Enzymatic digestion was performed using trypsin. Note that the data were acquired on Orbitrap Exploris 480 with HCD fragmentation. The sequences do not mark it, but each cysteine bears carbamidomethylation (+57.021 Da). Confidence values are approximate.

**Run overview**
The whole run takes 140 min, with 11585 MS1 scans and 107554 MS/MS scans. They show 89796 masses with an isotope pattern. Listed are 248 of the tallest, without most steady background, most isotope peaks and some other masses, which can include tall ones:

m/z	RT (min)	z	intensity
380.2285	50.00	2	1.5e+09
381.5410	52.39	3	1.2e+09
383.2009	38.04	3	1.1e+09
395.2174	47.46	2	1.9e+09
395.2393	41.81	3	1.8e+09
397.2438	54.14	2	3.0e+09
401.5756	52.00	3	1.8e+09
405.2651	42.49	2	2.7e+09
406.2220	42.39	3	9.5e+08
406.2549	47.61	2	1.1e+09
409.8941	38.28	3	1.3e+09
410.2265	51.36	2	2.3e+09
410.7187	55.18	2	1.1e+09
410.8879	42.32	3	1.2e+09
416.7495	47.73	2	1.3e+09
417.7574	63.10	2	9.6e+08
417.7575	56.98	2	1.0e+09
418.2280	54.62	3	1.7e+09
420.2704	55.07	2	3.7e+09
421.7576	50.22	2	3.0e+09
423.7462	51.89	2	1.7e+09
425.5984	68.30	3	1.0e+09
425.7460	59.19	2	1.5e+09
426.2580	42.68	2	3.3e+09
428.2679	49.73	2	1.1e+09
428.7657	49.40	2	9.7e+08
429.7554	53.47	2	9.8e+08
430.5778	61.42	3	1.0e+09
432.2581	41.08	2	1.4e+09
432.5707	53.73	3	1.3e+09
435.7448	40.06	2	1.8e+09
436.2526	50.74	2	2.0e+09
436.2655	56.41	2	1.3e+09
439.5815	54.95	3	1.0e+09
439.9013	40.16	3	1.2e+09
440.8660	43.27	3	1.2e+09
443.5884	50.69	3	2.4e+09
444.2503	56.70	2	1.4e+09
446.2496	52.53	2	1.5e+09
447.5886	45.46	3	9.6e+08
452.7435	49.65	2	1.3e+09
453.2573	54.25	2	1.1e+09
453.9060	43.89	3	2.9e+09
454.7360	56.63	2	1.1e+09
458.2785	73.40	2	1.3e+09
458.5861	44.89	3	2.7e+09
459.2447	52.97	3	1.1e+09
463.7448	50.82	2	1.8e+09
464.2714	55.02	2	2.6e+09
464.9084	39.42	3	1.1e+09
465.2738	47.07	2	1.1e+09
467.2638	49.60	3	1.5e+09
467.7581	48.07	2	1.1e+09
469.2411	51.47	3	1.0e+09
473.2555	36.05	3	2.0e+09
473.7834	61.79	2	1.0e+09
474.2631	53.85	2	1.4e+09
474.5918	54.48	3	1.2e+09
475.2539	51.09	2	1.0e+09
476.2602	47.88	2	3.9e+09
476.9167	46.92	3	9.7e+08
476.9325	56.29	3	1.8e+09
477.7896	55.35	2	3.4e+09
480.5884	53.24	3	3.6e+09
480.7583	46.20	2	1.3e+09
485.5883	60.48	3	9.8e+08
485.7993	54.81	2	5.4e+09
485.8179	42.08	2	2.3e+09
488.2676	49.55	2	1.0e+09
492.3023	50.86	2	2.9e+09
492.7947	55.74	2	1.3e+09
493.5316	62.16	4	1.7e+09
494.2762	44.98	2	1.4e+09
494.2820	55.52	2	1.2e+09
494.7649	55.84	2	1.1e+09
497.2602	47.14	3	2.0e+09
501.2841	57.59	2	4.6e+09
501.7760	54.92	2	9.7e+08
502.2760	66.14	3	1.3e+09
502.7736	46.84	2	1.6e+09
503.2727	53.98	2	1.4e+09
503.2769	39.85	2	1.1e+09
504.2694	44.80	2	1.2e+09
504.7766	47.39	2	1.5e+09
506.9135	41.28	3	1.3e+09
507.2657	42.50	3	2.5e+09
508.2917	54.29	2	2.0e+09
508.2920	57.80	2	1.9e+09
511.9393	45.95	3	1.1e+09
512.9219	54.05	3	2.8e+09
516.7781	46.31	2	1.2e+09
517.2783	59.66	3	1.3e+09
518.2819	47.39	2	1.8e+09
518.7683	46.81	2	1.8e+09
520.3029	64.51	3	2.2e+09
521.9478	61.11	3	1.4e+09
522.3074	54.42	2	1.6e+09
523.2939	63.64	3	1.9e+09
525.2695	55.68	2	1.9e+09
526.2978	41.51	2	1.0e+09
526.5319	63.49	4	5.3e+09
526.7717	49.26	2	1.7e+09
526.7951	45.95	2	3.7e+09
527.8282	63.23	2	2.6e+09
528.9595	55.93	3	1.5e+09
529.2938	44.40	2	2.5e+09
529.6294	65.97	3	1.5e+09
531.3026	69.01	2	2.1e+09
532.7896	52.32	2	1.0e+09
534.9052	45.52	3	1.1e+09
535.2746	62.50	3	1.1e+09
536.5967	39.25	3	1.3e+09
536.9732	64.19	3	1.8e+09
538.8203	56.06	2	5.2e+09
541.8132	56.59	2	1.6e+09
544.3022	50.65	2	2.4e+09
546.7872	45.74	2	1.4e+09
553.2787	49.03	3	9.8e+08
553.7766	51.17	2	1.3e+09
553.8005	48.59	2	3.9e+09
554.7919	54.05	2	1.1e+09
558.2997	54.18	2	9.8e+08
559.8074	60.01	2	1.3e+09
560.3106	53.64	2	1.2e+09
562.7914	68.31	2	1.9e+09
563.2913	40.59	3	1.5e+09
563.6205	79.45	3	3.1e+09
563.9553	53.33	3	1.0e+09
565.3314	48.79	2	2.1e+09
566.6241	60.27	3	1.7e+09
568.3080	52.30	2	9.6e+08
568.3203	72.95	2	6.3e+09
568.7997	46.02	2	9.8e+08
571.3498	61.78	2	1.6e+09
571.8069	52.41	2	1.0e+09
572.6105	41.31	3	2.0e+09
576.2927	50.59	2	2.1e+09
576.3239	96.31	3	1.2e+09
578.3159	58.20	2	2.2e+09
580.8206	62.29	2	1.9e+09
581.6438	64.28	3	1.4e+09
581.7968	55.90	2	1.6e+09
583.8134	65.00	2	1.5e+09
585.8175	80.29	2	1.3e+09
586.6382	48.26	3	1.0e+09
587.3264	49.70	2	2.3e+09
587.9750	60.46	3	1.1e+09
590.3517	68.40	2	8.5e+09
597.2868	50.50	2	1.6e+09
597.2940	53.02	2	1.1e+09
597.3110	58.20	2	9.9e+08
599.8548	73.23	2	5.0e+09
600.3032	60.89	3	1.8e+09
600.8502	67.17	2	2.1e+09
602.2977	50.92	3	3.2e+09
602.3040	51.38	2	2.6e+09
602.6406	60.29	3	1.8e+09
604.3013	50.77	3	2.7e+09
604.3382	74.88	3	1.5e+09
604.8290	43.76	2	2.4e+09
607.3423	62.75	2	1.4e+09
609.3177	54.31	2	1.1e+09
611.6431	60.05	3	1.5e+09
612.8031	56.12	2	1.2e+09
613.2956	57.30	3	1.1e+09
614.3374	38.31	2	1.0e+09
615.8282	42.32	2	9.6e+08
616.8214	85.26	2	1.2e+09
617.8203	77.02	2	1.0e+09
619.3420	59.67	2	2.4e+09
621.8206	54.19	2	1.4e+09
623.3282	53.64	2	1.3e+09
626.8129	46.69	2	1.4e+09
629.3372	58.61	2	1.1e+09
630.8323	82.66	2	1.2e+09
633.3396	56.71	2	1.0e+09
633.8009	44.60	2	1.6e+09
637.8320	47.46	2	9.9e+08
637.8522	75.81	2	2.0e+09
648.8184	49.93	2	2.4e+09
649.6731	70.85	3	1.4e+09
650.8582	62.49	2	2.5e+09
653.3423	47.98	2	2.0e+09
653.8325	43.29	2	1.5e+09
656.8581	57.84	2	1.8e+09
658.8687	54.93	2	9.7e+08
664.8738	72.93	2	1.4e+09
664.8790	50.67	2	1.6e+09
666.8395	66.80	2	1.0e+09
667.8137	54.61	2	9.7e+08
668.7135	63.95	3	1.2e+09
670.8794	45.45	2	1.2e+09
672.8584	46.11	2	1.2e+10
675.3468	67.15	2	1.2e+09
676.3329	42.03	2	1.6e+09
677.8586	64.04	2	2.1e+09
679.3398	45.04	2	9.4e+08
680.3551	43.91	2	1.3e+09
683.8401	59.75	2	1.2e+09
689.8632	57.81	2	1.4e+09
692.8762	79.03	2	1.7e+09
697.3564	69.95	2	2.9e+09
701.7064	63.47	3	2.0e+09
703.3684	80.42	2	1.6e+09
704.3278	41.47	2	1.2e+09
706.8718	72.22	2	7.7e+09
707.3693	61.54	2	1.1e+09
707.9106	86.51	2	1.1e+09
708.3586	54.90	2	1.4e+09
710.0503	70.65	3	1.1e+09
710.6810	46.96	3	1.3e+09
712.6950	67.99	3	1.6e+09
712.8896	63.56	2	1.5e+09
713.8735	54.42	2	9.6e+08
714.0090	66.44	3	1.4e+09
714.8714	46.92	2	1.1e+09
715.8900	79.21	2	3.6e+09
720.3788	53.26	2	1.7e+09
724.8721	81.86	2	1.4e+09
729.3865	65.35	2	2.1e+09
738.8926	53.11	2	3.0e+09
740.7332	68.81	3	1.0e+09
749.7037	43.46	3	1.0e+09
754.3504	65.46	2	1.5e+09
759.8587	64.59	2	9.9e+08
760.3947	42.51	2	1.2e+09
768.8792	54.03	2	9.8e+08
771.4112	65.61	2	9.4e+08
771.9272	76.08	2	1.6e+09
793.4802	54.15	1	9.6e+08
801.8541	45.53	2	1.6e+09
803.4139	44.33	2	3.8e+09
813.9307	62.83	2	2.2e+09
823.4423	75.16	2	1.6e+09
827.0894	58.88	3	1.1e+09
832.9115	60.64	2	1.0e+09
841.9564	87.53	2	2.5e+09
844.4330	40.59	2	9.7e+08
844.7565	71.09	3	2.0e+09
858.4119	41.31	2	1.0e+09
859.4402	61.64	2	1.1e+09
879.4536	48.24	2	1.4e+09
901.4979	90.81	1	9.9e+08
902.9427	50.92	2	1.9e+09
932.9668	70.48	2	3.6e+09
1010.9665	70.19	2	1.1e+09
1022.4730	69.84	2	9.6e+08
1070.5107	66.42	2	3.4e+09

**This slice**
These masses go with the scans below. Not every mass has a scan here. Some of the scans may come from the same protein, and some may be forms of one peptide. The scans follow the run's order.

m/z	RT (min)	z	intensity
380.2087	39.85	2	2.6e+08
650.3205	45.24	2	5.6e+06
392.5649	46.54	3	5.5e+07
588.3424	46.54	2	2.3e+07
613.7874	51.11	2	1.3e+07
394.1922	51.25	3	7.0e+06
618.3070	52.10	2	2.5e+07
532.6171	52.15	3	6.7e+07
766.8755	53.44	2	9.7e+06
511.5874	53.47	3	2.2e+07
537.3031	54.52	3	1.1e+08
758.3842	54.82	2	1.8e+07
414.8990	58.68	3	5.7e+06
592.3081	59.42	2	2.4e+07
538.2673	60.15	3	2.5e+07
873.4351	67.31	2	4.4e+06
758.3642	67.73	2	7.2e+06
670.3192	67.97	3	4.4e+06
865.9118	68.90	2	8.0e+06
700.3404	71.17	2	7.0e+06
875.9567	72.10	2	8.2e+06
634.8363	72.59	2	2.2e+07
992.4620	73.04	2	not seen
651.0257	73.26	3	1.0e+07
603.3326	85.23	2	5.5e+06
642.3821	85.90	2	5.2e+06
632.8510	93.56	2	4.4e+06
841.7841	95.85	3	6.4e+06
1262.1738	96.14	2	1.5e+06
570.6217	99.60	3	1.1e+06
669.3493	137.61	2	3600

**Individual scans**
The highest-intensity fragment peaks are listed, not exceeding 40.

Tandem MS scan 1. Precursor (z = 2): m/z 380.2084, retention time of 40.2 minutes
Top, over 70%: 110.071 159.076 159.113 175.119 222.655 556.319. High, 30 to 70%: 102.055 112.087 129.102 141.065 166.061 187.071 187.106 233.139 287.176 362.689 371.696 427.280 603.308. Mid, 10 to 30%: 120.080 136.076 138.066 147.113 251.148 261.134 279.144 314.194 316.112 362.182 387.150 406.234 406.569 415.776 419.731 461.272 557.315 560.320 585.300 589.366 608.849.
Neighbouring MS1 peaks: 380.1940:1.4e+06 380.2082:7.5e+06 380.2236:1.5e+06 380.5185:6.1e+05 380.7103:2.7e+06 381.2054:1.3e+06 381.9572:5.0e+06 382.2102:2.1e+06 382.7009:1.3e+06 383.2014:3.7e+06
Identified fragments: none made
Top hit: no peptide assigned

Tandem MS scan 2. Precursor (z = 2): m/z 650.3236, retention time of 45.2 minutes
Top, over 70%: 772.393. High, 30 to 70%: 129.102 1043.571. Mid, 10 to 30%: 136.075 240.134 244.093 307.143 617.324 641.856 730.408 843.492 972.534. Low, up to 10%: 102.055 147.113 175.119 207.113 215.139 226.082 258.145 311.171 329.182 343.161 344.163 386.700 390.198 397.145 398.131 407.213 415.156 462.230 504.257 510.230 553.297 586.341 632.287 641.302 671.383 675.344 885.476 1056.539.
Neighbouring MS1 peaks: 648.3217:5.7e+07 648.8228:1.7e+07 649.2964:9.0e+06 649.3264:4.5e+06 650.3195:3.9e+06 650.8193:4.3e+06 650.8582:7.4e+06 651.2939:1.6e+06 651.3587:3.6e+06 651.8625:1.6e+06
Identified fragments: 175.119 = y(1) +R, 462.230 = y(4) +SAE, 675.344 = y(6) +NV, 772.393 = y(7) +P, 386.700 = y(7)(2+), 885.476 = y(8) +I, 1056.539 = y(10) +GN, 244.093 = b(2) +EN, 415.156 = b(4) +GN, 226.082 = b(2)-H2O, 397.145 = b(4)-H2O, 398.131 = b(4)-NH3, 510.230 = b(5)-H2O, 102.055 = a(1), 311.171 = int. PNV
Top hit: ENGNIPNVSAER [90%]
From: TonB dependent receptor (BILFYP9_00767, A0A6N2RSA9, Bacteroides intestinalis)
Probably mixed in: EKAELILNGGEK, charge 2, m/z 650.86; its peaks: 147.113 = y(1), 258.145 = b(2), 329.182 = b(3), 390.198 = y(4), 617.324 = y(6), 730.408 = y(7), 843.492 = y(8), 972.534 = y(9), 1043.571 = y(10)

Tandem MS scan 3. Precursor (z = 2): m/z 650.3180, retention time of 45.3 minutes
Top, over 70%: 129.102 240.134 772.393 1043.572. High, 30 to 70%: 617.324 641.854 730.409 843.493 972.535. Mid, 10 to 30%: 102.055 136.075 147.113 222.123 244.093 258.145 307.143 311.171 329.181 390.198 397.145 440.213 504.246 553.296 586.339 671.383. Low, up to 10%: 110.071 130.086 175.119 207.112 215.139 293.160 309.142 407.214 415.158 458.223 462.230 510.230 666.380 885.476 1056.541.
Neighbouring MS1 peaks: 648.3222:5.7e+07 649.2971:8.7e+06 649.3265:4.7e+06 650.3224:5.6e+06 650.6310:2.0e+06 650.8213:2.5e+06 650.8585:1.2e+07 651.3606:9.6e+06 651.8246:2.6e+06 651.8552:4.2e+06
The same precursor as scan 2 and at about the same time. Recurring here: that scan's b(2), b(4), y(1), y(4), y(7), y(8) and y(10).
Identified fragments: 175.119 = y(1) +R, 462.230 = y(4) +SAE, 772.393 = y(7) +PNV, 885.476 = y(8) +I, 1056.541 = y(10) +GN, 244.093 = b(2) +EN, 415.158 = b(4) +GN, 397.145 = b(4)-H2O, 510.230 = b(5)-H2O, 102.055 = a(1)
Top hit: ENGNIPNVSAER [90%]
From: TonB dependent receptor (BILFYP9_00767, A0A6N2RSA9, Bacteroides intestinalis)
Probably mixed in: EKAELILNGGEK, charge 2, m/z 650.86; its peaks: 147.113 = y(1), 258.145 = b(2), 329.181 = b(3), 390.198 = y(4), 458.223 = b(4), 617.324 = y(6), 730.409 = y(7), 843.493 = y(8), 972.535 = y(9), 1043.572 = y(10)

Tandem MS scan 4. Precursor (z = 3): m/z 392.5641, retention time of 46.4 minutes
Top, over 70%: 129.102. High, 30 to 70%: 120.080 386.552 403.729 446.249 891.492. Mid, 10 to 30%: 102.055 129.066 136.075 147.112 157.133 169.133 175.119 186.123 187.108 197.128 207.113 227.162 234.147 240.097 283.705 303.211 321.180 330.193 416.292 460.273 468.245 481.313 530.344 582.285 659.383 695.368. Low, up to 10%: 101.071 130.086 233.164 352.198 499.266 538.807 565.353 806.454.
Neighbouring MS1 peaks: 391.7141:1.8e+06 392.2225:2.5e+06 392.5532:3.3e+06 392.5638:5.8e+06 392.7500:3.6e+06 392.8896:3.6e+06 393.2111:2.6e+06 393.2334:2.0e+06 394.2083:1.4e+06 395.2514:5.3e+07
Identified fragments: 147.112 = y(1) +K, 234.147 = y(2) +S, 321.180 = y(3) +S, 468.245 = y(4) +F, 582.285 = y(5) +N, 695.368 = y(6) +I, 891.492 = y(8) +PV, 446.249 = y(8)(2+), 538.807 = y(10)(2+) +GK, 481.313 = b(5), 130.086 = y(1)-NH3, 129.102 = a(2), 169.133 = int. PV-CO, 186.123 = int. GK, 197.128 = int. PV, 120.080 = imm. F
Top hit: VGKPVINFSSK [99%]
From: TonB dependent receptor (BILFYP9_00767, A0A6N2RSA9, Bacteroides intestinalis)

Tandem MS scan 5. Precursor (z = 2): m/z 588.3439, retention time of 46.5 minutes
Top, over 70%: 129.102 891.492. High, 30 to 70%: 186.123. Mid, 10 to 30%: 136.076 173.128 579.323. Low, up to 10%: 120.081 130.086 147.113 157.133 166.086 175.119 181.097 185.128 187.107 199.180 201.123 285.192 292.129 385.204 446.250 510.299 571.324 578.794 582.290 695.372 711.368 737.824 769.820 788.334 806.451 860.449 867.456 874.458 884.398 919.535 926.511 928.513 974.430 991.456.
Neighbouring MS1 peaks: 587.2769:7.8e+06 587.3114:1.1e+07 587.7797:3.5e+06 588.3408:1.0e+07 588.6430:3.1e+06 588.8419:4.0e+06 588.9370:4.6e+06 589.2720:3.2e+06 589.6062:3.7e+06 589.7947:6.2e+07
The same neutral mass as scan 4, at another charge and at about the same time. Recurring here: that scan's y(1), y(5), y(6), y(8) and y(8)(2+).
Identified fragments: 147.113 = y(1) +K, 582.290 = y(5), 695.372 = y(6) +I, 891.492 = y(8) +PV, 446.250 = y(8)(2+), 510.299 = y(9)(2+) +K, 285.192 = b(3) +VGK, 130.086 = y(1)-NH3, 129.102 = a(2), 186.123 = int. GK, 571.324 = int. PVINF, 120.081 = imm. F
Top hit: VGKPVINFSSK [99%]
From: TonB dependent receptor (BILFYP9_00767, A0A6N2RSA9, Bacteroides intestinalis)

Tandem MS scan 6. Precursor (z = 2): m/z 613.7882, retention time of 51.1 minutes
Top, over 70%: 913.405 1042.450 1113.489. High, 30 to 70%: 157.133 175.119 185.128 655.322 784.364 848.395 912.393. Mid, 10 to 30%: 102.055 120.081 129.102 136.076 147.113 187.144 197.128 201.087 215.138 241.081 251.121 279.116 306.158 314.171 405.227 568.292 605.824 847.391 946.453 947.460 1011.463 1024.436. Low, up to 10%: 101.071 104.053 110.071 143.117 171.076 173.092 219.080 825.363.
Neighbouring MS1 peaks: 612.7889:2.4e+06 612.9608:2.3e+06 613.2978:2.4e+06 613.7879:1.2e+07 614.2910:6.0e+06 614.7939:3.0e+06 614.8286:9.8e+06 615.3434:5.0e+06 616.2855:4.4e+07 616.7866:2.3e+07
Identified fragments: 175.119 = y(1) +R, 306.158 = y(2) +M, 405.227 = y(3) +V, 568.292 = y(4) +Y, 655.322 = y(5) +S, 784.364 = y(6) +E, 913.405 = y(7) +E, 1042.450 = y(8) +E, 1113.489 = y(9) +A, 185.128 = b(2) +IA, 314.171 = b(3) +E, 1024.436 = y(8)-H2O, 157.133 = a(2), 173.092 = int. AE-CO, 201.087 = int. AE, 102.055 = imm. E, 104.053 = imm. M, 136.076 = imm. Y
Top hit: IAEEESYVMR [99%]
From: TonB dependent receptor (BILFYP9_00767, A0A6N2RSA9, Bacteroides intestinalis)

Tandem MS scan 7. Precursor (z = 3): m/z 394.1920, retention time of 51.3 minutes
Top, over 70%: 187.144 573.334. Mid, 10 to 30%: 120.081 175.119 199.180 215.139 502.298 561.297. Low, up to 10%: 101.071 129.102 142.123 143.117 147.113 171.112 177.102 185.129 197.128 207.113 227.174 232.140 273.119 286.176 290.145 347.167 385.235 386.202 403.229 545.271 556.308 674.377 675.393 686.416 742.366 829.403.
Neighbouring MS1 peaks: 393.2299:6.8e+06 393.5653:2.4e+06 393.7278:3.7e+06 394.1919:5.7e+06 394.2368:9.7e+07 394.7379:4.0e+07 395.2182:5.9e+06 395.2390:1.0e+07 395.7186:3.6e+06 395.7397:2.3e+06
Identified fragments: 147.113 = y(1) +K, 742.366 = y(6), 829.403 = y(7) +S, 129.102 = y(1)-H2O, 177.102 = a(2), 120.081 = imm. F
Top hit: GFFSSEELHK [90%]
From: Cell envelope integrity protein CreD (DWX27_19395, A0A3E4KNJ8, Bacteroides intestinalis)

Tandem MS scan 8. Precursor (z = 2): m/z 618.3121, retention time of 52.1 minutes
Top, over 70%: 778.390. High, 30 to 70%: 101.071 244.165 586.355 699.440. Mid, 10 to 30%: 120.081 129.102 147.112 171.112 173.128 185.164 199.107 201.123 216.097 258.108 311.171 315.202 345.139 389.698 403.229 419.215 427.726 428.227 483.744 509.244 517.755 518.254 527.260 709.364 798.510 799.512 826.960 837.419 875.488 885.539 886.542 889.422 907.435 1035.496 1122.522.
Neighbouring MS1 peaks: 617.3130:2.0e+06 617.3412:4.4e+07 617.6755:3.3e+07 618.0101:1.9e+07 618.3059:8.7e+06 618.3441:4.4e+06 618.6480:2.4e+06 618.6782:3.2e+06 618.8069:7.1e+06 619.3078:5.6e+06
Identified fragments: 147.112 = y(1) +K, 403.229 = y(4) +ANA, 778.390 = y(7) +PFM, 389.698 = y(7)(2+), 907.435 = y(8) +E, 1035.496 = y(9) +Q, 518.254 = y(9)(2+), 1122.522 = y(10) +S, 201.123 = b(2) +IS, 129.102 = y(1)-H2O, 889.422 = y(8)-H2O, 509.244 = y(9)-H2O(2+), 311.171 = b(3)-H2O, 173.128 = a(2), 345.139 = int. SQE, 101.071 = imm. Q, 120.081 = imm. F
Top hit: ISQEPFMANAK [90%]
From: TonB dependent receptor (BILFYP9_00767, A0A6N2RSA9, Bacteroides intestinalis)
Probably mixed in: TPERPAGQQSVIGLTAPK, charge 3, m/z 617.34; its peaks: 199.107 = b(2), 244.165 = y(2), 315.202 = y(3), 586.355 = y(6), 699.440 = y(7), 709.364 = b(7), 798.510 = y(8), 837.419 = b(8), 885.539 = y(9)

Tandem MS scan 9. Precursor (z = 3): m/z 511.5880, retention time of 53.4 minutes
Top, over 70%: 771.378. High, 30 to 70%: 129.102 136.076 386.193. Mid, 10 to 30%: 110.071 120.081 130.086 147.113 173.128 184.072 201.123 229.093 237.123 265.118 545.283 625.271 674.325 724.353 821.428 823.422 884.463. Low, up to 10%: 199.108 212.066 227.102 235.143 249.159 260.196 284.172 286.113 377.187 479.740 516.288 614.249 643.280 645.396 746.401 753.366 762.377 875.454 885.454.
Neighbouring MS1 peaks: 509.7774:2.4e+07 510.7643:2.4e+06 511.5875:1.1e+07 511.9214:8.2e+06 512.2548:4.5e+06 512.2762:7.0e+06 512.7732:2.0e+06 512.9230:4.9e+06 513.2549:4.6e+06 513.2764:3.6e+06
Identified fragments: 147.113 = y(1) +K, 284.172 = y(2) +H, 545.283 = y(5) +GGF, 674.325 = y(6) +E, 771.378 = y(7) +P, 386.193 = y(7)(2+), 884.463 = y(8) +L, 229.093 = b(2) +NN, 286.113 = b(3) +G, 762.377 = b(7), 129.102 = y(1)-H2O, 130.086 = y(1)-NH3, 753.366 = y(7)-H2O, 377.187 = y(7)-H2O(2+), 212.066 = b(2)-NH3, 173.128 = int. VT-CO, 199.108 = int. PE-CO, 201.123 = int. VT, 227.102 = int. PE, 237.123 = int. TY-CO, 265.118 = int. TY, 625.271 = int. PEGGFH, 110.071 = imm. H, 120.081 = imm. F, 136.076 = imm. Y
Top hit: NNGVTYLPEGGFHK [99%]
From: TonB dependent receptor (BILFYP9_00767, A0A6N2RSA9, Bacteroides intestinalis)

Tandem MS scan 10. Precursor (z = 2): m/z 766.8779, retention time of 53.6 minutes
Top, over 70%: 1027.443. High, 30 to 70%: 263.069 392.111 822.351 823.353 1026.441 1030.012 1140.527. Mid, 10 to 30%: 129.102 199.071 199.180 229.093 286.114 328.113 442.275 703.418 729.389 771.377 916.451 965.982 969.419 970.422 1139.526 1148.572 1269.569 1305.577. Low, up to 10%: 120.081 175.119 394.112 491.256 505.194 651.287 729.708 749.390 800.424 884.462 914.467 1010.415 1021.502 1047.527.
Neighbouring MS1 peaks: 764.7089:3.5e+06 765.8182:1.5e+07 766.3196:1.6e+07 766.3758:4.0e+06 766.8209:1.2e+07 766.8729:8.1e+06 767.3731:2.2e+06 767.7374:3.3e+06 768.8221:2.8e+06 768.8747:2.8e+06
The same neutral mass as scan 9, in a different charge state and at about the same time. Recurring here: scan 9's b(2), b(3), y(7) and y(8).
Identified fragments: 771.377 = y(7), 884.462 = y(8) +L, 1047.527 = y(9) +Y, 1148.572 = y(10) +T, 229.093 = b(2) +NN, 286.114 = b(3) +G, 129.102 = y(1)-H2O, 120.081 = imm. F
Top hit: NNGVTYLPEGGFHK [90%]
From: TonB dependent receptor (BILFYP9_00767, A0A6N2RSA9, Bacteroides intestinalis)
Probably mixed in: M[+15.9949]DELGFGNCTNTR, charge 2, m/z 765.82; its peaks: 175.119 = y(1), 263.069 = b(2), 392.111 = b(3), 491.256 = y(4), 505.194 = b(4), 651.287 = y(5), 822.351 = y(7), 969.419 = y(8), 1026.441 = y(9), 1139.526 = y(10)

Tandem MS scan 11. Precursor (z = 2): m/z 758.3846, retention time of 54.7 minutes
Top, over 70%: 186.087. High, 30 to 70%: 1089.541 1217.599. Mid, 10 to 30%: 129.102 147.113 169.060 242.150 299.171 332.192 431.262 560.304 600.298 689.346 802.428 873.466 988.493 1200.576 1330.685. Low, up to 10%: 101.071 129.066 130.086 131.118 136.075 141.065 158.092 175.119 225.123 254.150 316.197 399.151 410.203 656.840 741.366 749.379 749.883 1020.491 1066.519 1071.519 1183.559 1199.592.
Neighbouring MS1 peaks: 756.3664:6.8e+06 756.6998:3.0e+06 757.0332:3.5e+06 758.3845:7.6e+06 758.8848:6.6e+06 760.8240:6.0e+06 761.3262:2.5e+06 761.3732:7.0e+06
Identified fragments: 147.113 = y(1) +K, 332.192 = y(3) +GQ, 431.262 = y(4) +V, 560.304 = y(5) +E, 689.346 = y(6) +E, 802.428 = y(7) +I, 873.466 = y(8) +A, 988.493 = y(9) +D, 1089.541 = y(10) +T, 1217.599 = y(11) +Q, 1330.685 = y(12) +I, 186.087 = b(2) +GQ, 299.171 = b(3) +I, 129.102 = y(1)-H2O, 130.086 = y(1)-NH3, 1199.592 = y(11)-H2O, 1200.576 = y(11)-NH3, 600.298 = y(11)-H2O(2+), 656.840 = y(12)-H2O(2+), 169.060 = b(2)-NH3, 410.203 = b(4)-NH3, 158.092 = a(2), 749.379 = prec-H2O(2+), 242.150 = int. QI, 101.071 = imm. Q, 749.883 = prec-H2O(2+) iso1
Top hit: GQIQTDAIEEVGQK [99%]
From: Cell envelope integrity protein CreD (DWX27_19395, A0A3E4KNJ8, Bacteroides intestinalis)

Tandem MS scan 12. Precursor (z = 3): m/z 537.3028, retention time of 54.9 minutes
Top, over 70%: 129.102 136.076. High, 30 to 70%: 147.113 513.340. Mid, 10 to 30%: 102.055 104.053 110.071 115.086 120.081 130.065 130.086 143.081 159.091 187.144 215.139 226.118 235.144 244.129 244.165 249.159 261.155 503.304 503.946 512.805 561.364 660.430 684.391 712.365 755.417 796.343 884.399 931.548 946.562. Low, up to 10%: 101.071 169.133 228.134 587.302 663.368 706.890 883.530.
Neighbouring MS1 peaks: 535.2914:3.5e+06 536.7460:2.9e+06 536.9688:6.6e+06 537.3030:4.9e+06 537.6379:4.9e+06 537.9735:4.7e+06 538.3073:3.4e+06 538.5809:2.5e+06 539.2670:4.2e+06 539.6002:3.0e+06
Identified fragments: 147.113 = y(1) +K, 513.340 = y(5), 883.530 = y(9), 706.890 = y(14)(2+), 755.417 = y(15)(2+) +P, 503.946 = y(15)(3+), 129.102 = y(1)-H2O, 130.086 = y(1)-NH3, 169.133 = a(2), 101.071 = imm. Q, 102.055 = imm. E
Top hit: VPGDKQTGAEIPLGVK picked at isotope +1 [90%]
From: DUF4837 family protein (BILFYP9_04503, A0A6N2XDY2, Bacteroides intestinalis)

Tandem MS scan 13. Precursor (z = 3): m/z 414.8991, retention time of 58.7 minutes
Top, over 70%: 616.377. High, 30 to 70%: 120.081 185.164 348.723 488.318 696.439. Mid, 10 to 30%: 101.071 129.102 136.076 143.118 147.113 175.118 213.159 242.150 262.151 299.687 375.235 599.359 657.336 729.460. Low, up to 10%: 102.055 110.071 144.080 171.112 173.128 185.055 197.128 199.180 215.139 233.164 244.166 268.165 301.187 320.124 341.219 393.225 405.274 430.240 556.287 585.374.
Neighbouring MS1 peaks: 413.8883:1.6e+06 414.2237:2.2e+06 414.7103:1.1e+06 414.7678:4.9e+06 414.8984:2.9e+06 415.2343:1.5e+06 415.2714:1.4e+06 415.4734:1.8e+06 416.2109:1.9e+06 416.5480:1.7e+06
Identified fragments: none made
Top hit: no reliable match

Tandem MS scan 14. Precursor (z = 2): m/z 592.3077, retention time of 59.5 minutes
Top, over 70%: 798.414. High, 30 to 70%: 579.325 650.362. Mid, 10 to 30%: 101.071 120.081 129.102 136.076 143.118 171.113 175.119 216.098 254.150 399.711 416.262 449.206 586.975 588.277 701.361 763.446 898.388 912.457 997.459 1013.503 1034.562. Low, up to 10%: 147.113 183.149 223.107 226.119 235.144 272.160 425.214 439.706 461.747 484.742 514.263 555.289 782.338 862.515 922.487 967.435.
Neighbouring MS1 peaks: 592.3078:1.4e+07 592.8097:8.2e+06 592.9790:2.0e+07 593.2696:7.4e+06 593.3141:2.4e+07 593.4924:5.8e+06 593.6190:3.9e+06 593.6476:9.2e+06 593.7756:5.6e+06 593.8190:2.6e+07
Identified fragments: 175.119 = y(1) +R, 425.214 = y(3) +YS, 588.277 = y(4) +Y, 701.361 = y(5) +I, 798.414 = y(6) +P, 399.711 = y(6)(2+), 912.457 = y(7) +N, 1013.503 = y(8) +T, 171.113 = b(2) +GL, 272.160 = b(3) +T, 555.289 = y(9)-NH3(2+), 254.150 = b(3)-H2O, 143.118 = a(2), 216.098 = int. TN, 136.076 = imm. Y
Top hit: GLTNPIYYSR [99%]
From: TonB dependent receptor (BILFYP9_00767, A0A6N2RSA9, Bacteroides intestinalis)
Probably mixed in: QGDTVNKGDVIAYIQR, charge 3, m/z 592.98; its peaks: 416.262 = y(3), 579.325 = y(4), 650.362 = y(5), 763.446 = y(6), 862.515 = y(7), 1034.562 = y(9)

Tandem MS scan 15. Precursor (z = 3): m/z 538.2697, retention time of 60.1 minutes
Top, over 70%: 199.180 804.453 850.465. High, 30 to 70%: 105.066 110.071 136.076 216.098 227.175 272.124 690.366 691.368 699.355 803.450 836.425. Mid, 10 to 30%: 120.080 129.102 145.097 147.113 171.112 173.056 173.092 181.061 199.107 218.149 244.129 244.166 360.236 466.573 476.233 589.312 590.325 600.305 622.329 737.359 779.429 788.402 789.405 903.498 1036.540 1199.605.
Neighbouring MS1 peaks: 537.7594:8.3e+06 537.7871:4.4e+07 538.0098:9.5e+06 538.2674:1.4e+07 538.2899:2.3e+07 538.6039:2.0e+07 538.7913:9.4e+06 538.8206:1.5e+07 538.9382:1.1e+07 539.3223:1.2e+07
Identified fragments: 360.236 = y(3) +KGR, 622.329 = y(5) +FD, 737.359 = y(6) +D, 836.425 = y(7) +V, 1036.540 = y(9) +SI, 1199.605 = y(10) +Y, 600.305 = y(10)(2+), 699.355 = y(12)(2+) +PT, 466.573 = y(12)(3+), 216.098 = b(2) +SQ, 120.080 = imm. F, 136.076 = imm. Y
Top hit: SQPTYSIVDFDKGR [99%]
From: TonB dependent receptor (BILFYP9_00767, A0A6N2RSA9, Bacteroides intestinalis)

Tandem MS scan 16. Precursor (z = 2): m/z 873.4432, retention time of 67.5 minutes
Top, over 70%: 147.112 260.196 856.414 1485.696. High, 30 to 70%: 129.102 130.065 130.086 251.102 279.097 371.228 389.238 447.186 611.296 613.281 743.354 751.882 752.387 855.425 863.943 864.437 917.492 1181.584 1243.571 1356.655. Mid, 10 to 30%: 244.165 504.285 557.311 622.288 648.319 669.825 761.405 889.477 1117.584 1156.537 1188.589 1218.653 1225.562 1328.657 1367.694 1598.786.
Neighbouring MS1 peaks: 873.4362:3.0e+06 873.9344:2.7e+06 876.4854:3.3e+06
Identified fragments: 147.112 = y(1) +K, 648.319 = y(6), 761.405 = y(7) +I, 917.492 = y(9) +GV, 1218.653 = y(12) +STI, 129.102 = y(1)-H2O, 130.086 = y(1)-NH3, 557.311 = y(11)-H2O(2+), 1181.584 = b(12)-H2O, 864.437 = prec-H2O(2+), 371.228 = int. TIGV
Top hit: NGNNQSTIGVITDIDGK [90%]
From: TonB dependent receptor (BILFYP9_00767, A0A6N2RSA9, Bacteroides intestinalis)

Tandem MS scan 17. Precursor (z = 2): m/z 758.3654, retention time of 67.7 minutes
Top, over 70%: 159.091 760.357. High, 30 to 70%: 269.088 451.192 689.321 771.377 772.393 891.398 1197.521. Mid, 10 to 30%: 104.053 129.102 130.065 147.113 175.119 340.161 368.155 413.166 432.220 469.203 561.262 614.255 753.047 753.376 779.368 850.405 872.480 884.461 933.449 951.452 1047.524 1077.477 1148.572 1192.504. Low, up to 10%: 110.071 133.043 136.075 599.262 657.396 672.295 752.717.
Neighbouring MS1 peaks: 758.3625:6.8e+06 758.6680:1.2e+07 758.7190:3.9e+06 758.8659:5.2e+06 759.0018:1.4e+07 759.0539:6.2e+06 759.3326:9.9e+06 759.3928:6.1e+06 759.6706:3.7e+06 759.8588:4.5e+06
Identified fragments: 147.113 = y(1) +K, 771.377 = y(7), 884.461 = y(8) +L, 1047.524 = y(9) +Y, 1148.572 = y(10) +T, 269.088 = b(3) +N[-17.0265]NG, 368.155 = b(4) +V, 469.203 = b(5) +T, 129.102 = y(1)-H2O, 451.192 = b(5)-H2O, 614.255 = b(6)-H2O, 340.161 = a(4), 110.071 = imm. H, 136.075 = imm. Y
Top hit: N[-17.0265]NGVTYLPEGGFHK [20%]; else NN[-17.0265]GVTYLPEGGFHK [20%]; else something else [60%]
From: TonB dependent receptor (BILFYP9_00767, A0A6N2RSA9, Bacteroides intestinalis), if the peptide is right

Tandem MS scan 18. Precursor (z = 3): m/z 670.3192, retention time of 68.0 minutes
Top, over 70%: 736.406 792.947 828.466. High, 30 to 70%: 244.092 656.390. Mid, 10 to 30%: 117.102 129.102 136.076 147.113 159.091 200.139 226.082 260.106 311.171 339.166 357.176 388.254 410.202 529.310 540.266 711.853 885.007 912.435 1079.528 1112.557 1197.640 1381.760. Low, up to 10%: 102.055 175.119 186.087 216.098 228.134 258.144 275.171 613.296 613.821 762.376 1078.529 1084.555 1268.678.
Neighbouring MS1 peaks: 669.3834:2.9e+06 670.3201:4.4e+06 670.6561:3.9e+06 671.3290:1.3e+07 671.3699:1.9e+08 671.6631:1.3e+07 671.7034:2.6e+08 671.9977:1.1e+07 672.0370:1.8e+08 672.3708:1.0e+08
Identified fragments: 175.119 = y(1) +R, 529.310 = y(4) +PEK, 711.853 = y(12)(2+), 762.376 = y(13)(2+) +T, 912.435 = y(15)(2+) +WN, 186.087 = b(2) +AN, 102.055 = imm. E, 136.076 = imm. Y, 159.091 = imm. W
Top hit: ANWNTPSFDGNYLPEKR [90%]
From: Cell envelope integrity protein CreD (DWX27_19395, A0A3E4KNJ8, Bacteroides intestinalis)

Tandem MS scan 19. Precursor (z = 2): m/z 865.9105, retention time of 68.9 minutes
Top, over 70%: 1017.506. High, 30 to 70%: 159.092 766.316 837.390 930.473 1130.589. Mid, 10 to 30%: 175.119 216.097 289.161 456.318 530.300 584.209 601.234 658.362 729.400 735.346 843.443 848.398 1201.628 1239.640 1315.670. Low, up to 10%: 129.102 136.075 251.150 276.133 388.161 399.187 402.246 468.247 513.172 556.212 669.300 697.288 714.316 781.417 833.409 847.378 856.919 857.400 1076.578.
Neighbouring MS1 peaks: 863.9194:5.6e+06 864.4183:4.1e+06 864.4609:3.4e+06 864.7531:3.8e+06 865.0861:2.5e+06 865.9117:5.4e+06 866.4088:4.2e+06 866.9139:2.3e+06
Identified fragments: 175.119 = y(1) +R, 289.161 = y(2) +N, 402.246 = y(3) +I, 530.300 = y(5) +GA, 658.362 = y(6) +Q, 729.400 = y(7) +A, 843.443 = y(8) +N, 930.473 = y(9) +S, 1017.506 = y(10) +S, 1130.589 = y(11) +L, 1201.628 = y(12) +A, 1315.670 = y(13) +N, 601.234 = b(6), 714.316 = b(7) +L, 513.172 = b(5)-NH3, 584.209 = b(6)-NH3, 697.288 = b(7)-NH3, 857.400 = prec-NH3(2+), 159.092 = imm. W
Top hit: DGGWNALSSNAQGAINR [99%]
From: TonB dependent receptor (BILFYP9_00767, A0A6N2RSA9, Bacteroides intestinalis)

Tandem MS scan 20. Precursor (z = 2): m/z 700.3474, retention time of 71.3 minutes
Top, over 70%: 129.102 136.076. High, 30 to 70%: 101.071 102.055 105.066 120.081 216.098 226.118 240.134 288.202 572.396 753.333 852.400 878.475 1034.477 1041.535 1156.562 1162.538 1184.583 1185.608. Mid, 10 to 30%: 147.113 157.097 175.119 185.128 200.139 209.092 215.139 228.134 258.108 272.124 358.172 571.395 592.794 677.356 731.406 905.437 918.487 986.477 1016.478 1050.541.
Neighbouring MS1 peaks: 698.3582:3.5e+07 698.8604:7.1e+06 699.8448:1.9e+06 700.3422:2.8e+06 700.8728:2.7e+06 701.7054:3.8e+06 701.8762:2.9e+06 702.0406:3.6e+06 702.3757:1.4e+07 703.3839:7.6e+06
Identified fragments: 147.113 = y(1) +K, 986.477 = y(8), 1184.583 = y(10) +PT, 592.794 = y(10)(2+), 216.098 = b(2) +SQ, 129.102 = y(1)-H2O, 101.071 = imm. Q, 120.081 = imm. F, 136.076 = imm. Y
Top hit: SQPTYSIVDFDK [40%]; else something else [60%]
From: TonB dependent receptor (BILFYP9_00767, A0A6N2RSA9, Bacteroides intestinalis), if the peptide is right

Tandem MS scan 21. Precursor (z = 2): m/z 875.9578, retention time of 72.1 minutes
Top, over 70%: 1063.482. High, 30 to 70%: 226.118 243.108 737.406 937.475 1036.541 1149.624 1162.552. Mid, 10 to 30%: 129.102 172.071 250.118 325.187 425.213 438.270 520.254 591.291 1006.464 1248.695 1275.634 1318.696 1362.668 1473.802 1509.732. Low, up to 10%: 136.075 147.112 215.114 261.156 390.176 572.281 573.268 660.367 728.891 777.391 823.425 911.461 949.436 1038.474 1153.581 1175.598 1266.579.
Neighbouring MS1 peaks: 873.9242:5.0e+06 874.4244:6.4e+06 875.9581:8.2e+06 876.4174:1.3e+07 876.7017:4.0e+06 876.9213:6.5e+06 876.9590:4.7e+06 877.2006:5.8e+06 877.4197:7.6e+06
Identified fragments: 147.112 = y(1) +K, 660.367 = y(6), 823.425 = y(7) +Y, 937.475 = y(8) +N, 1036.541 = y(9) +V, 1149.624 = y(10) +L, 1248.695 = y(11) +V, 1473.802 = y(13) +PQ, 737.406 = y(13)(2+), 129.102 = y(1)-H2O, 728.891 = y(13)-NH3(2+), 911.461 = b(8)-NH3, 250.118 = a(2), 325.187 = int. PQV, 438.270 = int. PQVL, 136.075 = imm. Y
Top hit: NYPQVLVNYQNASIK [99%]
From: Cell envelope integrity protein CreD (DWX27_19395, A0A3E4KNJ8, Bacteroides intestinalis)
Probably mixed in: NGAFSLVGGGDSVACVNK, charge 2, m/z 876.41; its peaks: 172.071 = b(2), 243.108 = b(3), 261.156 = y(2), 390.176 = b(4), 520.254 = y(4), 591.291 = y(5), 777.391 = y(7), 949.436 = y(9), 1006.464 = y(10), 1063.482 = y(11), 1162.552 = y(12), 1275.634 = y(13), 1362.668 = y(14), 1509.732 = y(15)

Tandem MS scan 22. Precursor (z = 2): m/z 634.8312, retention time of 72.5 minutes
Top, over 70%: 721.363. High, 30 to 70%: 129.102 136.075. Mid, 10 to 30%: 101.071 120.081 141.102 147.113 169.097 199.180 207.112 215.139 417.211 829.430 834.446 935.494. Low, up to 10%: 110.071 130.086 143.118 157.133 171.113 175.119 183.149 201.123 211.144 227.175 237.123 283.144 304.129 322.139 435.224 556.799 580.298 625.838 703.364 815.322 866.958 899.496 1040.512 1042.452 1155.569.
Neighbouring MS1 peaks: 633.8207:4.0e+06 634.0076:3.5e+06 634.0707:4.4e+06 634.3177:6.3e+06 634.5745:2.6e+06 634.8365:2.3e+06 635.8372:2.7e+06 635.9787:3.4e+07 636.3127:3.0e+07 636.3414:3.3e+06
Identified fragments: 175.119 = y(1) +R, 721.363 = y(6), 834.446 = y(7) +L, 935.494 = y(8) +T, 1155.569 = y(10) +GY, 171.113 = b(2) +LG, 435.224 = b(4) +YT, 417.211 = b(4)-H2O, 143.118 = a(2), 183.149 = int. LP-CO, 211.144 = int. LP, 215.139 = int. TL, 304.129 = int. GYT-H2O, 322.139 = int. GYT, 120.081 = imm. F, 136.075 = imm. Y
Top hit: LGYTLPTNFSR [90%]
From: TonB dependent receptor (BILFYP9_00767, A0A6N2RSA9, Bacteroides intestinalis)

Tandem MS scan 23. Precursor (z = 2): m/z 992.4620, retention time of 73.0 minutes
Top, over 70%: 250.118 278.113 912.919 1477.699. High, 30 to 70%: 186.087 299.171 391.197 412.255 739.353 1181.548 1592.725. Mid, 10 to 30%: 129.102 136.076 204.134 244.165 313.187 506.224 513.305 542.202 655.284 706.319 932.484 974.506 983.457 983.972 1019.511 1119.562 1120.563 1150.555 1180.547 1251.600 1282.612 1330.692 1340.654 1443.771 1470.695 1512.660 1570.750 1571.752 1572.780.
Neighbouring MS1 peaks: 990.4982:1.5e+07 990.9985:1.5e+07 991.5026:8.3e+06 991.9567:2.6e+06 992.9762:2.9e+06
Identified fragments: 244.165 = y(2) +PK, 412.255 = y(4) +PA, 513.305 = y(5) +T, 932.484 = y(9), 1019.511 = y(10) +S, 1150.555 = y(11) +M, 1251.600 = y(12) +T, 1477.699 = y(14) +PE, 739.353 = y(14)(2+), 1592.725 = y(15) +D, 278.113 = b(2) +NY, 391.197 = b(3) +L, 506.224 = b(4) +D, 129.102 = y(1)-H2O, 250.118 = a(2), 983.457 = prec-NH3(2+), 186.087 = int. NA, 136.076 = imm. Y
Top hit: NYLDPETMSNAYATPAPK picked at isotope +1 [99%]
From: TonB dependent receptor (BILFYP9_00767, A0A6N2RSA9, Bacteroides intestinalis)

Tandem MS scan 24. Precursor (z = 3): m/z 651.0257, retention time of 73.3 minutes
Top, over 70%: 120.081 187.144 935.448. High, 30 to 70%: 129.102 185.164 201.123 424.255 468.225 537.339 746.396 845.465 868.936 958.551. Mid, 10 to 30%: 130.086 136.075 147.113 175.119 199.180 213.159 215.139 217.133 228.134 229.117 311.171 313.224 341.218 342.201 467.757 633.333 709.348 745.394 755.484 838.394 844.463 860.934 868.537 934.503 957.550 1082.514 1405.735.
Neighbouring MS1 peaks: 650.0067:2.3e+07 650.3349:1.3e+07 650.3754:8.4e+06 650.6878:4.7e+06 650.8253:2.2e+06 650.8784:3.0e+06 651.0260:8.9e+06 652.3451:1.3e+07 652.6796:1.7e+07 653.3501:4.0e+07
Identified fragments: 147.113 = y(1) +K, 709.348 = y(6), 838.394 = y(7) +E, 935.448 = y(8) +P, 468.225 = y(8)(2+), 1082.514 = y(9) +F, 1405.735 = y(12) +PII, 215.139 = b(2) +TL, 868.537 = b(8), 129.102 = y(1)-H2O, 130.086 = y(1)-NH3, 187.144 = a(2), 120.081 = imm. F
Top hit: TLTTKPIIFPEESQAFK picked at isotope +1 [90%]
From: TonB dependent receptor (BILFYP9_00767, A0A6N2RSA9, Bacteroides intestinalis)

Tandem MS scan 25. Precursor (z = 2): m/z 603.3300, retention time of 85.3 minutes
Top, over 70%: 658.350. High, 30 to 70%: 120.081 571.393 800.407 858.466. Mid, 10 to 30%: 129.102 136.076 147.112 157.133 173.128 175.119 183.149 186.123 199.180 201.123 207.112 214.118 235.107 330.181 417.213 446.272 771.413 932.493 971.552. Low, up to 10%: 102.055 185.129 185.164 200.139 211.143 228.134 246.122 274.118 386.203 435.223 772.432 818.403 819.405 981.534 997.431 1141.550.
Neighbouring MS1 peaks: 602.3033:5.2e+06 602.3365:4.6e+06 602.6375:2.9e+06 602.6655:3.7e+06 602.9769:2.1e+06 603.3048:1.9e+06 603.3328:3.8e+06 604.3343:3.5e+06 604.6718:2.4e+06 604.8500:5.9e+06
Identified fragments: 175.119 = y(1) +R, 446.272 = y(4) +GIT, 658.350 = y(6) +PD, 858.466 = y(8) +SI, 971.552 = y(9) +I, 235.107 = b(2) +FS, 435.223 = b(4) +IS, 330.181 = b(3)-H2O, 417.213 = b(4)-H2O, 207.112 = a(2), 173.128 = int. SI-CO, 183.149 = int. IP-CO, 201.123 = int. SI, 211.143 = int. IP, 120.081 = imm. F
Top hit: FSISIPDGITR [99%]
From: TonB dependent receptor (BILFYP9_00767, A0A6N2RSA9, Bacteroides intestinalis)

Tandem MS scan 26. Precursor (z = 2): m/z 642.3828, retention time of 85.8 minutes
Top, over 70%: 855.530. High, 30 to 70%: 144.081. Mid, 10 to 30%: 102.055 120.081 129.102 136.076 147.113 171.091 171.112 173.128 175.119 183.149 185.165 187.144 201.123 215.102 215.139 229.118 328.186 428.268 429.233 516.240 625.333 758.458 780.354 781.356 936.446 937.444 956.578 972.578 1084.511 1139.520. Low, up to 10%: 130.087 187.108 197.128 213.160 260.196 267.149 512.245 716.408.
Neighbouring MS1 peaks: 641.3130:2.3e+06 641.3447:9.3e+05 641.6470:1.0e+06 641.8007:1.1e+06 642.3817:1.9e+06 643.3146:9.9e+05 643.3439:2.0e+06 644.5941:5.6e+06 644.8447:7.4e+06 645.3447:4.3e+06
Identified fragments: 147.113 = y(1) +K, 260.196 = y(2) +L, 855.530 = y(8), 428.268 = y(8)(2+), 956.578 = y(9) +T, 215.102 = b(2) +VD, 328.186 = b(3) +I, 429.233 = b(4) +T, 129.102 = y(1)-H2O, 130.087 = y(1)-NH3, 187.108 = a(2)
Top hit: VDITPANLSILK [90%]
From: DNA-binding protein (HMPREF2531_03517, A0A139L1P8, Bacteroides intestinalis)

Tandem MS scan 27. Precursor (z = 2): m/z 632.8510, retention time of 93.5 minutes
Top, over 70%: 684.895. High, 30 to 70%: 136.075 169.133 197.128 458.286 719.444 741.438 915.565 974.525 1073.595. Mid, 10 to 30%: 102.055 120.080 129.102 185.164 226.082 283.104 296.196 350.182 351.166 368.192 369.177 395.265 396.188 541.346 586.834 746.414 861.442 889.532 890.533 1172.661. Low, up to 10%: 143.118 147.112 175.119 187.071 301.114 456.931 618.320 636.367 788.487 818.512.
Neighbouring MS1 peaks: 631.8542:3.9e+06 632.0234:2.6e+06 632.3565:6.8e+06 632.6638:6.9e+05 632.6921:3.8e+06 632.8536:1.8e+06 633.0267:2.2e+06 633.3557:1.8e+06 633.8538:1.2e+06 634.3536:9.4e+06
Identified fragments: 147.112 = y(1) +K, 719.444 = y(7), 818.512 = y(8) +V, 915.565 = y(9) +P, 458.286 = y(9)(2+), 187.071 = b(2) +EG, 129.102 = y(1)-H2O, 102.055 = a(1), 120.080 = imm. F, 136.075 = imm. Y
Top hit: EGYPVGALFALK [85%]; else something else [15%]
From: TonB dependent receptor (BILFYP9_00767, A0A6N2RSA9, Bacteroides intestinalis)
Probably mixed in: ENGLLPVVVIDKELSNR, charge 3, m/z 632.36; its peaks: 175.119 = y(1), 301.114 = b(3), 618.320 = y(5), 746.414 = y(6), 861.442 = y(7), 974.525 = y(8), 1073.595 = y(9), 1172.661 = y(10)

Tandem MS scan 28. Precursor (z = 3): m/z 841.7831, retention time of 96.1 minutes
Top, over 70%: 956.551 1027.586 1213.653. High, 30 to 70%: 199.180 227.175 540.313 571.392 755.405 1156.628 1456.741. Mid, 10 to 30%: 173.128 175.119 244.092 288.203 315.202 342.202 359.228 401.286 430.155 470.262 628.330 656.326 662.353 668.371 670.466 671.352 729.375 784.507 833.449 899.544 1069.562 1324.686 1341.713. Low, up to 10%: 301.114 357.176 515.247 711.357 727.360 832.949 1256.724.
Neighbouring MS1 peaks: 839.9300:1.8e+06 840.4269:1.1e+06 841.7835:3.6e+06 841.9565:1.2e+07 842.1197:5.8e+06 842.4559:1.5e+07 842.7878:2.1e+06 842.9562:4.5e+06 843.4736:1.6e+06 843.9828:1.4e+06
Identified fragments: 315.202 = y(3) +PAK, 540.313 = y(6) +PGA, 668.371 = y(8) +GA, 755.405 = y(9) +S, 1069.562 = y(12) +SNI, 515.247 = b(5), 628.330 = b(6) +L, 729.375 = b(7) +T, 173.128 = a(2)
Top hit: SIDQALTGQIAGLSVSNISGAPGAPAK [90%]
From: TonB dependent receptor (BILFYP9_00767, A0A6N2RSA9, Bacteroides intestinalis)
Probably mixed in: LLDQGEAGDNVGLLLR, charge 2, m/z 841.95; its peaks: 175.119 = y(1), 227.175 = b(2), 288.203 = y(2), 342.202 = b(3), 401.286 = y(3), 470.262 = b(4), 571.392 = y(5), 656.326 = b(6), 727.360 = b(7), 784.507 = y(7), 956.551 = y(9), 1027.586 = y(10), 1156.628 = y(11), 1213.653 = y(12), 1341.713 = y(13), 1456.741 = y(14)

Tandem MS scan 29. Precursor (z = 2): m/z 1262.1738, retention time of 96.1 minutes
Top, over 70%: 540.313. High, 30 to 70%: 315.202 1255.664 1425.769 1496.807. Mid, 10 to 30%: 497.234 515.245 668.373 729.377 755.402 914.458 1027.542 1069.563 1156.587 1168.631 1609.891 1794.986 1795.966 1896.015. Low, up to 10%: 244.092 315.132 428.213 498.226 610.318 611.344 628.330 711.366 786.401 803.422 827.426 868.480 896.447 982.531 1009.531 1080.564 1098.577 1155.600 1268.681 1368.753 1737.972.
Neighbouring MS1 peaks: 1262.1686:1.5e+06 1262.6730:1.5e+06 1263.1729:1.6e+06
The same neutral mass as scan 28, at another charge and at about the same time. Shared peaks include that scan's b(5), b(6), b(7), y(3), y(6), y(8), y(9) and y(12).
Identified fragments: 315.202 = y(3) +PAK, 540.313 = y(6) +PGA, 668.373 = y(8) +GA, 755.402 = y(9) +S, 868.480 = y(10) +I, 982.531 = y(11) +N, 1069.563 = y(12) +S, 1168.631 = y(13) +V, 1255.664 = y(14) +S, 1368.753 = y(15) +L, 1425.769 = y(16) +G, 1496.807 = y(17) +A, 1609.891 = y(18) +I, 1896.015 = y(21) +TGQ, 515.245 = b(5), 628.330 = b(6) +L, 729.377 = b(7) +T, 786.401 = b(8) +G, 914.458 = b(9) +Q, 1027.542 = b(10) +I, 1098.577 = b(11) +A, 1155.600 = b(12) +G, 1268.681 = b(13) +L, 497.234 = b(5)-H2O, 610.318 = b(6)-H2O, 711.366 = b(7)-H2O, 896.447 = b(9)-H2O, 1009.531 = b(10)-H2O, 1080.564 = b(11)-H2O, 244.092 = int. DQ, 315.132 = int. DQA, 428.213 = int. IDQA
Top hit: SIDQALTGQIAGLSVSNISGAPGAPAK [99%]
From: TonB dependent receptor (BILFYP9_00767, A0A6N2RSA9, Bacteroides intestinalis)

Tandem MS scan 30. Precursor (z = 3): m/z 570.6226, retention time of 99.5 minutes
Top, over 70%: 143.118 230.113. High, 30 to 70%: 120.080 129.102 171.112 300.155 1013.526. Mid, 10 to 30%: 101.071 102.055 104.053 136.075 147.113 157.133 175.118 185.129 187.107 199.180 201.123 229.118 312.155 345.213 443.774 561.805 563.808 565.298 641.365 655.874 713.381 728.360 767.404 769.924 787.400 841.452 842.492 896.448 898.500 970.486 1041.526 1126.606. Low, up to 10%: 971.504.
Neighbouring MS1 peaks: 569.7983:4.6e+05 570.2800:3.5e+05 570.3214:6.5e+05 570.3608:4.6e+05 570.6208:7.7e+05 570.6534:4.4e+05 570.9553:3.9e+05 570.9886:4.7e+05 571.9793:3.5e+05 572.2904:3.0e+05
Identified fragments: none made
Top hit: unknown

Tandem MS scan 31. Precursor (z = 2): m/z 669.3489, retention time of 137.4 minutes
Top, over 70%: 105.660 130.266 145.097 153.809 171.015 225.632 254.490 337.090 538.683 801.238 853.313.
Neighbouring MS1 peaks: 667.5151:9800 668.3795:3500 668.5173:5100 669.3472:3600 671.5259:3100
Identified fragments: none made
Top hit: no reliable match

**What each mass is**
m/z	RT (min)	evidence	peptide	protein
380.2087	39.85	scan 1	unlabelled	-
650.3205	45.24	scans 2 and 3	ENGNIPNVSAER	TonB dependent receptor (A0A6N2RSA9)
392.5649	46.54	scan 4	VGKPVINFSSK	TonB dependent receptor (A0A6N2RSA9)
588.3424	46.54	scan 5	VGKPVINFSSK	TonB dependent receptor (A0A6N2RSA9)
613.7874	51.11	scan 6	IAEEESYVMR	TonB dependent receptor (A0A6N2RSA9)
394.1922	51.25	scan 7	GFFSSEELHK	Cell envelope integrity protein CreD (A0A3E4KNJ8)
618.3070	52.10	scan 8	ISQEPFMANAK	TonB dependent receptor (A0A6N2RSA9)
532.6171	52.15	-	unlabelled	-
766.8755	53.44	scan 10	NNGVTYLPEGGFHK	TonB dependent receptor (A0A6N2RSA9)
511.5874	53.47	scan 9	NNGVTYLPEGGFHK	TonB dependent receptor (A0A6N2RSA9)
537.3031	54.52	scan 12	VPGDKQTGAEIPLGVK picked at isotope +1	DUF4837 family protein (A0A6N2XDY2)
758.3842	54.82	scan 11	GQIQTDAIEEVGQK	Cell envelope integrity protein CreD (A0A3E4KNJ8)
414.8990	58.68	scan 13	unlabelled	-
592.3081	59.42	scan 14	GLTNPIYYSR	TonB dependent receptor (A0A6N2RSA9)
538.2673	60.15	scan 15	SQPTYSIVDFDKGR	TonB dependent receptor (A0A6N2RSA9)
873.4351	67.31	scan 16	NGNNQSTIGVITDIDGK	TonB dependent receptor (A0A6N2RSA9)
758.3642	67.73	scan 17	N[-17.0265]NGVTYLPEGGFHK (only a guess)	TonB dependent receptor (A0A6N2RSA9), if the peptide is right
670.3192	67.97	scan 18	ANWNTPSFDGNYLPEKR	Cell envelope integrity protein CreD (A0A3E4KNJ8)
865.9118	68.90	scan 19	DGGWNALSSNAQGAINR	TonB dependent receptor (A0A6N2RSA9)
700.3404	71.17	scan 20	SQPTYSIVDFDK (only a guess)	TonB dependent receptor (A0A6N2RSA9), if the peptide is right
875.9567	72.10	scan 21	NYPQVLVNYQNASIK	Cell envelope integrity protein CreD (A0A3E4KNJ8)
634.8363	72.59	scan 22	LGYTLPTNFSR	TonB dependent receptor (A0A6N2RSA9)
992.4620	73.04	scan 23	NYLDPETMSNAYATPAPK picked at isotope +1	TonB dependent receptor (A0A6N2RSA9)
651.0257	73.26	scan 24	TLTTKPIIFPEESQAFK picked at isotope +1	TonB dependent receptor (A0A6N2RSA9)
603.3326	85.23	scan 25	FSISIPDGITR	TonB dependent receptor (A0A6N2RSA9)
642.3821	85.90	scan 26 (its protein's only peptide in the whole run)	VDITPANLSILK	DNA-binding protein (A0A139L1P8) (rests on one peptide)
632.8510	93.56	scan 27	EGYPVGALFALK	TonB dependent receptor (A0A6N2RSA9)
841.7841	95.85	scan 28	SIDQALTGQIAGLSVSNISGAPGAPAK	TonB dependent receptor (A0A6N2RSA9)
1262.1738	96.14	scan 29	SIDQALTGQIAGLSVSNISGAPGAPAK	TonB dependent receptor (A0A6N2RSA9)
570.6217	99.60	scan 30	unlabelled	-
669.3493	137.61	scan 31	unlabelled	-

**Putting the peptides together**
- Scans 2, 3, 4, 5, 6, 8, 9, 10, 14, 15, 16, 19, 22, 23, 24, 25, 27, 28 and 29: 15 peptides of TonB dependent receptor (BILFYP9_00767, A0A6N2RSA9, Bacteroides intestinalis). These scans cover residues 54-81, 149-175, 262-272, 328-344, 387-398, 435-444, 525-534, 542-555, 609-625, 685-695, 854-865, 951-964, 1026-1036 and 1061-1078 of its 1088 residues. Scans 17 and 20 may belong here too.
- Scans 7, 11, 18 and 21: 4 peptides of Cell envelope integrity protein CreD (DWX27_19395, A0A3E4KNJ8, Bacteroides intestinalis). These scans cover residues 65-78, 147-156, 254-270 and 289-303 of its 461 residues.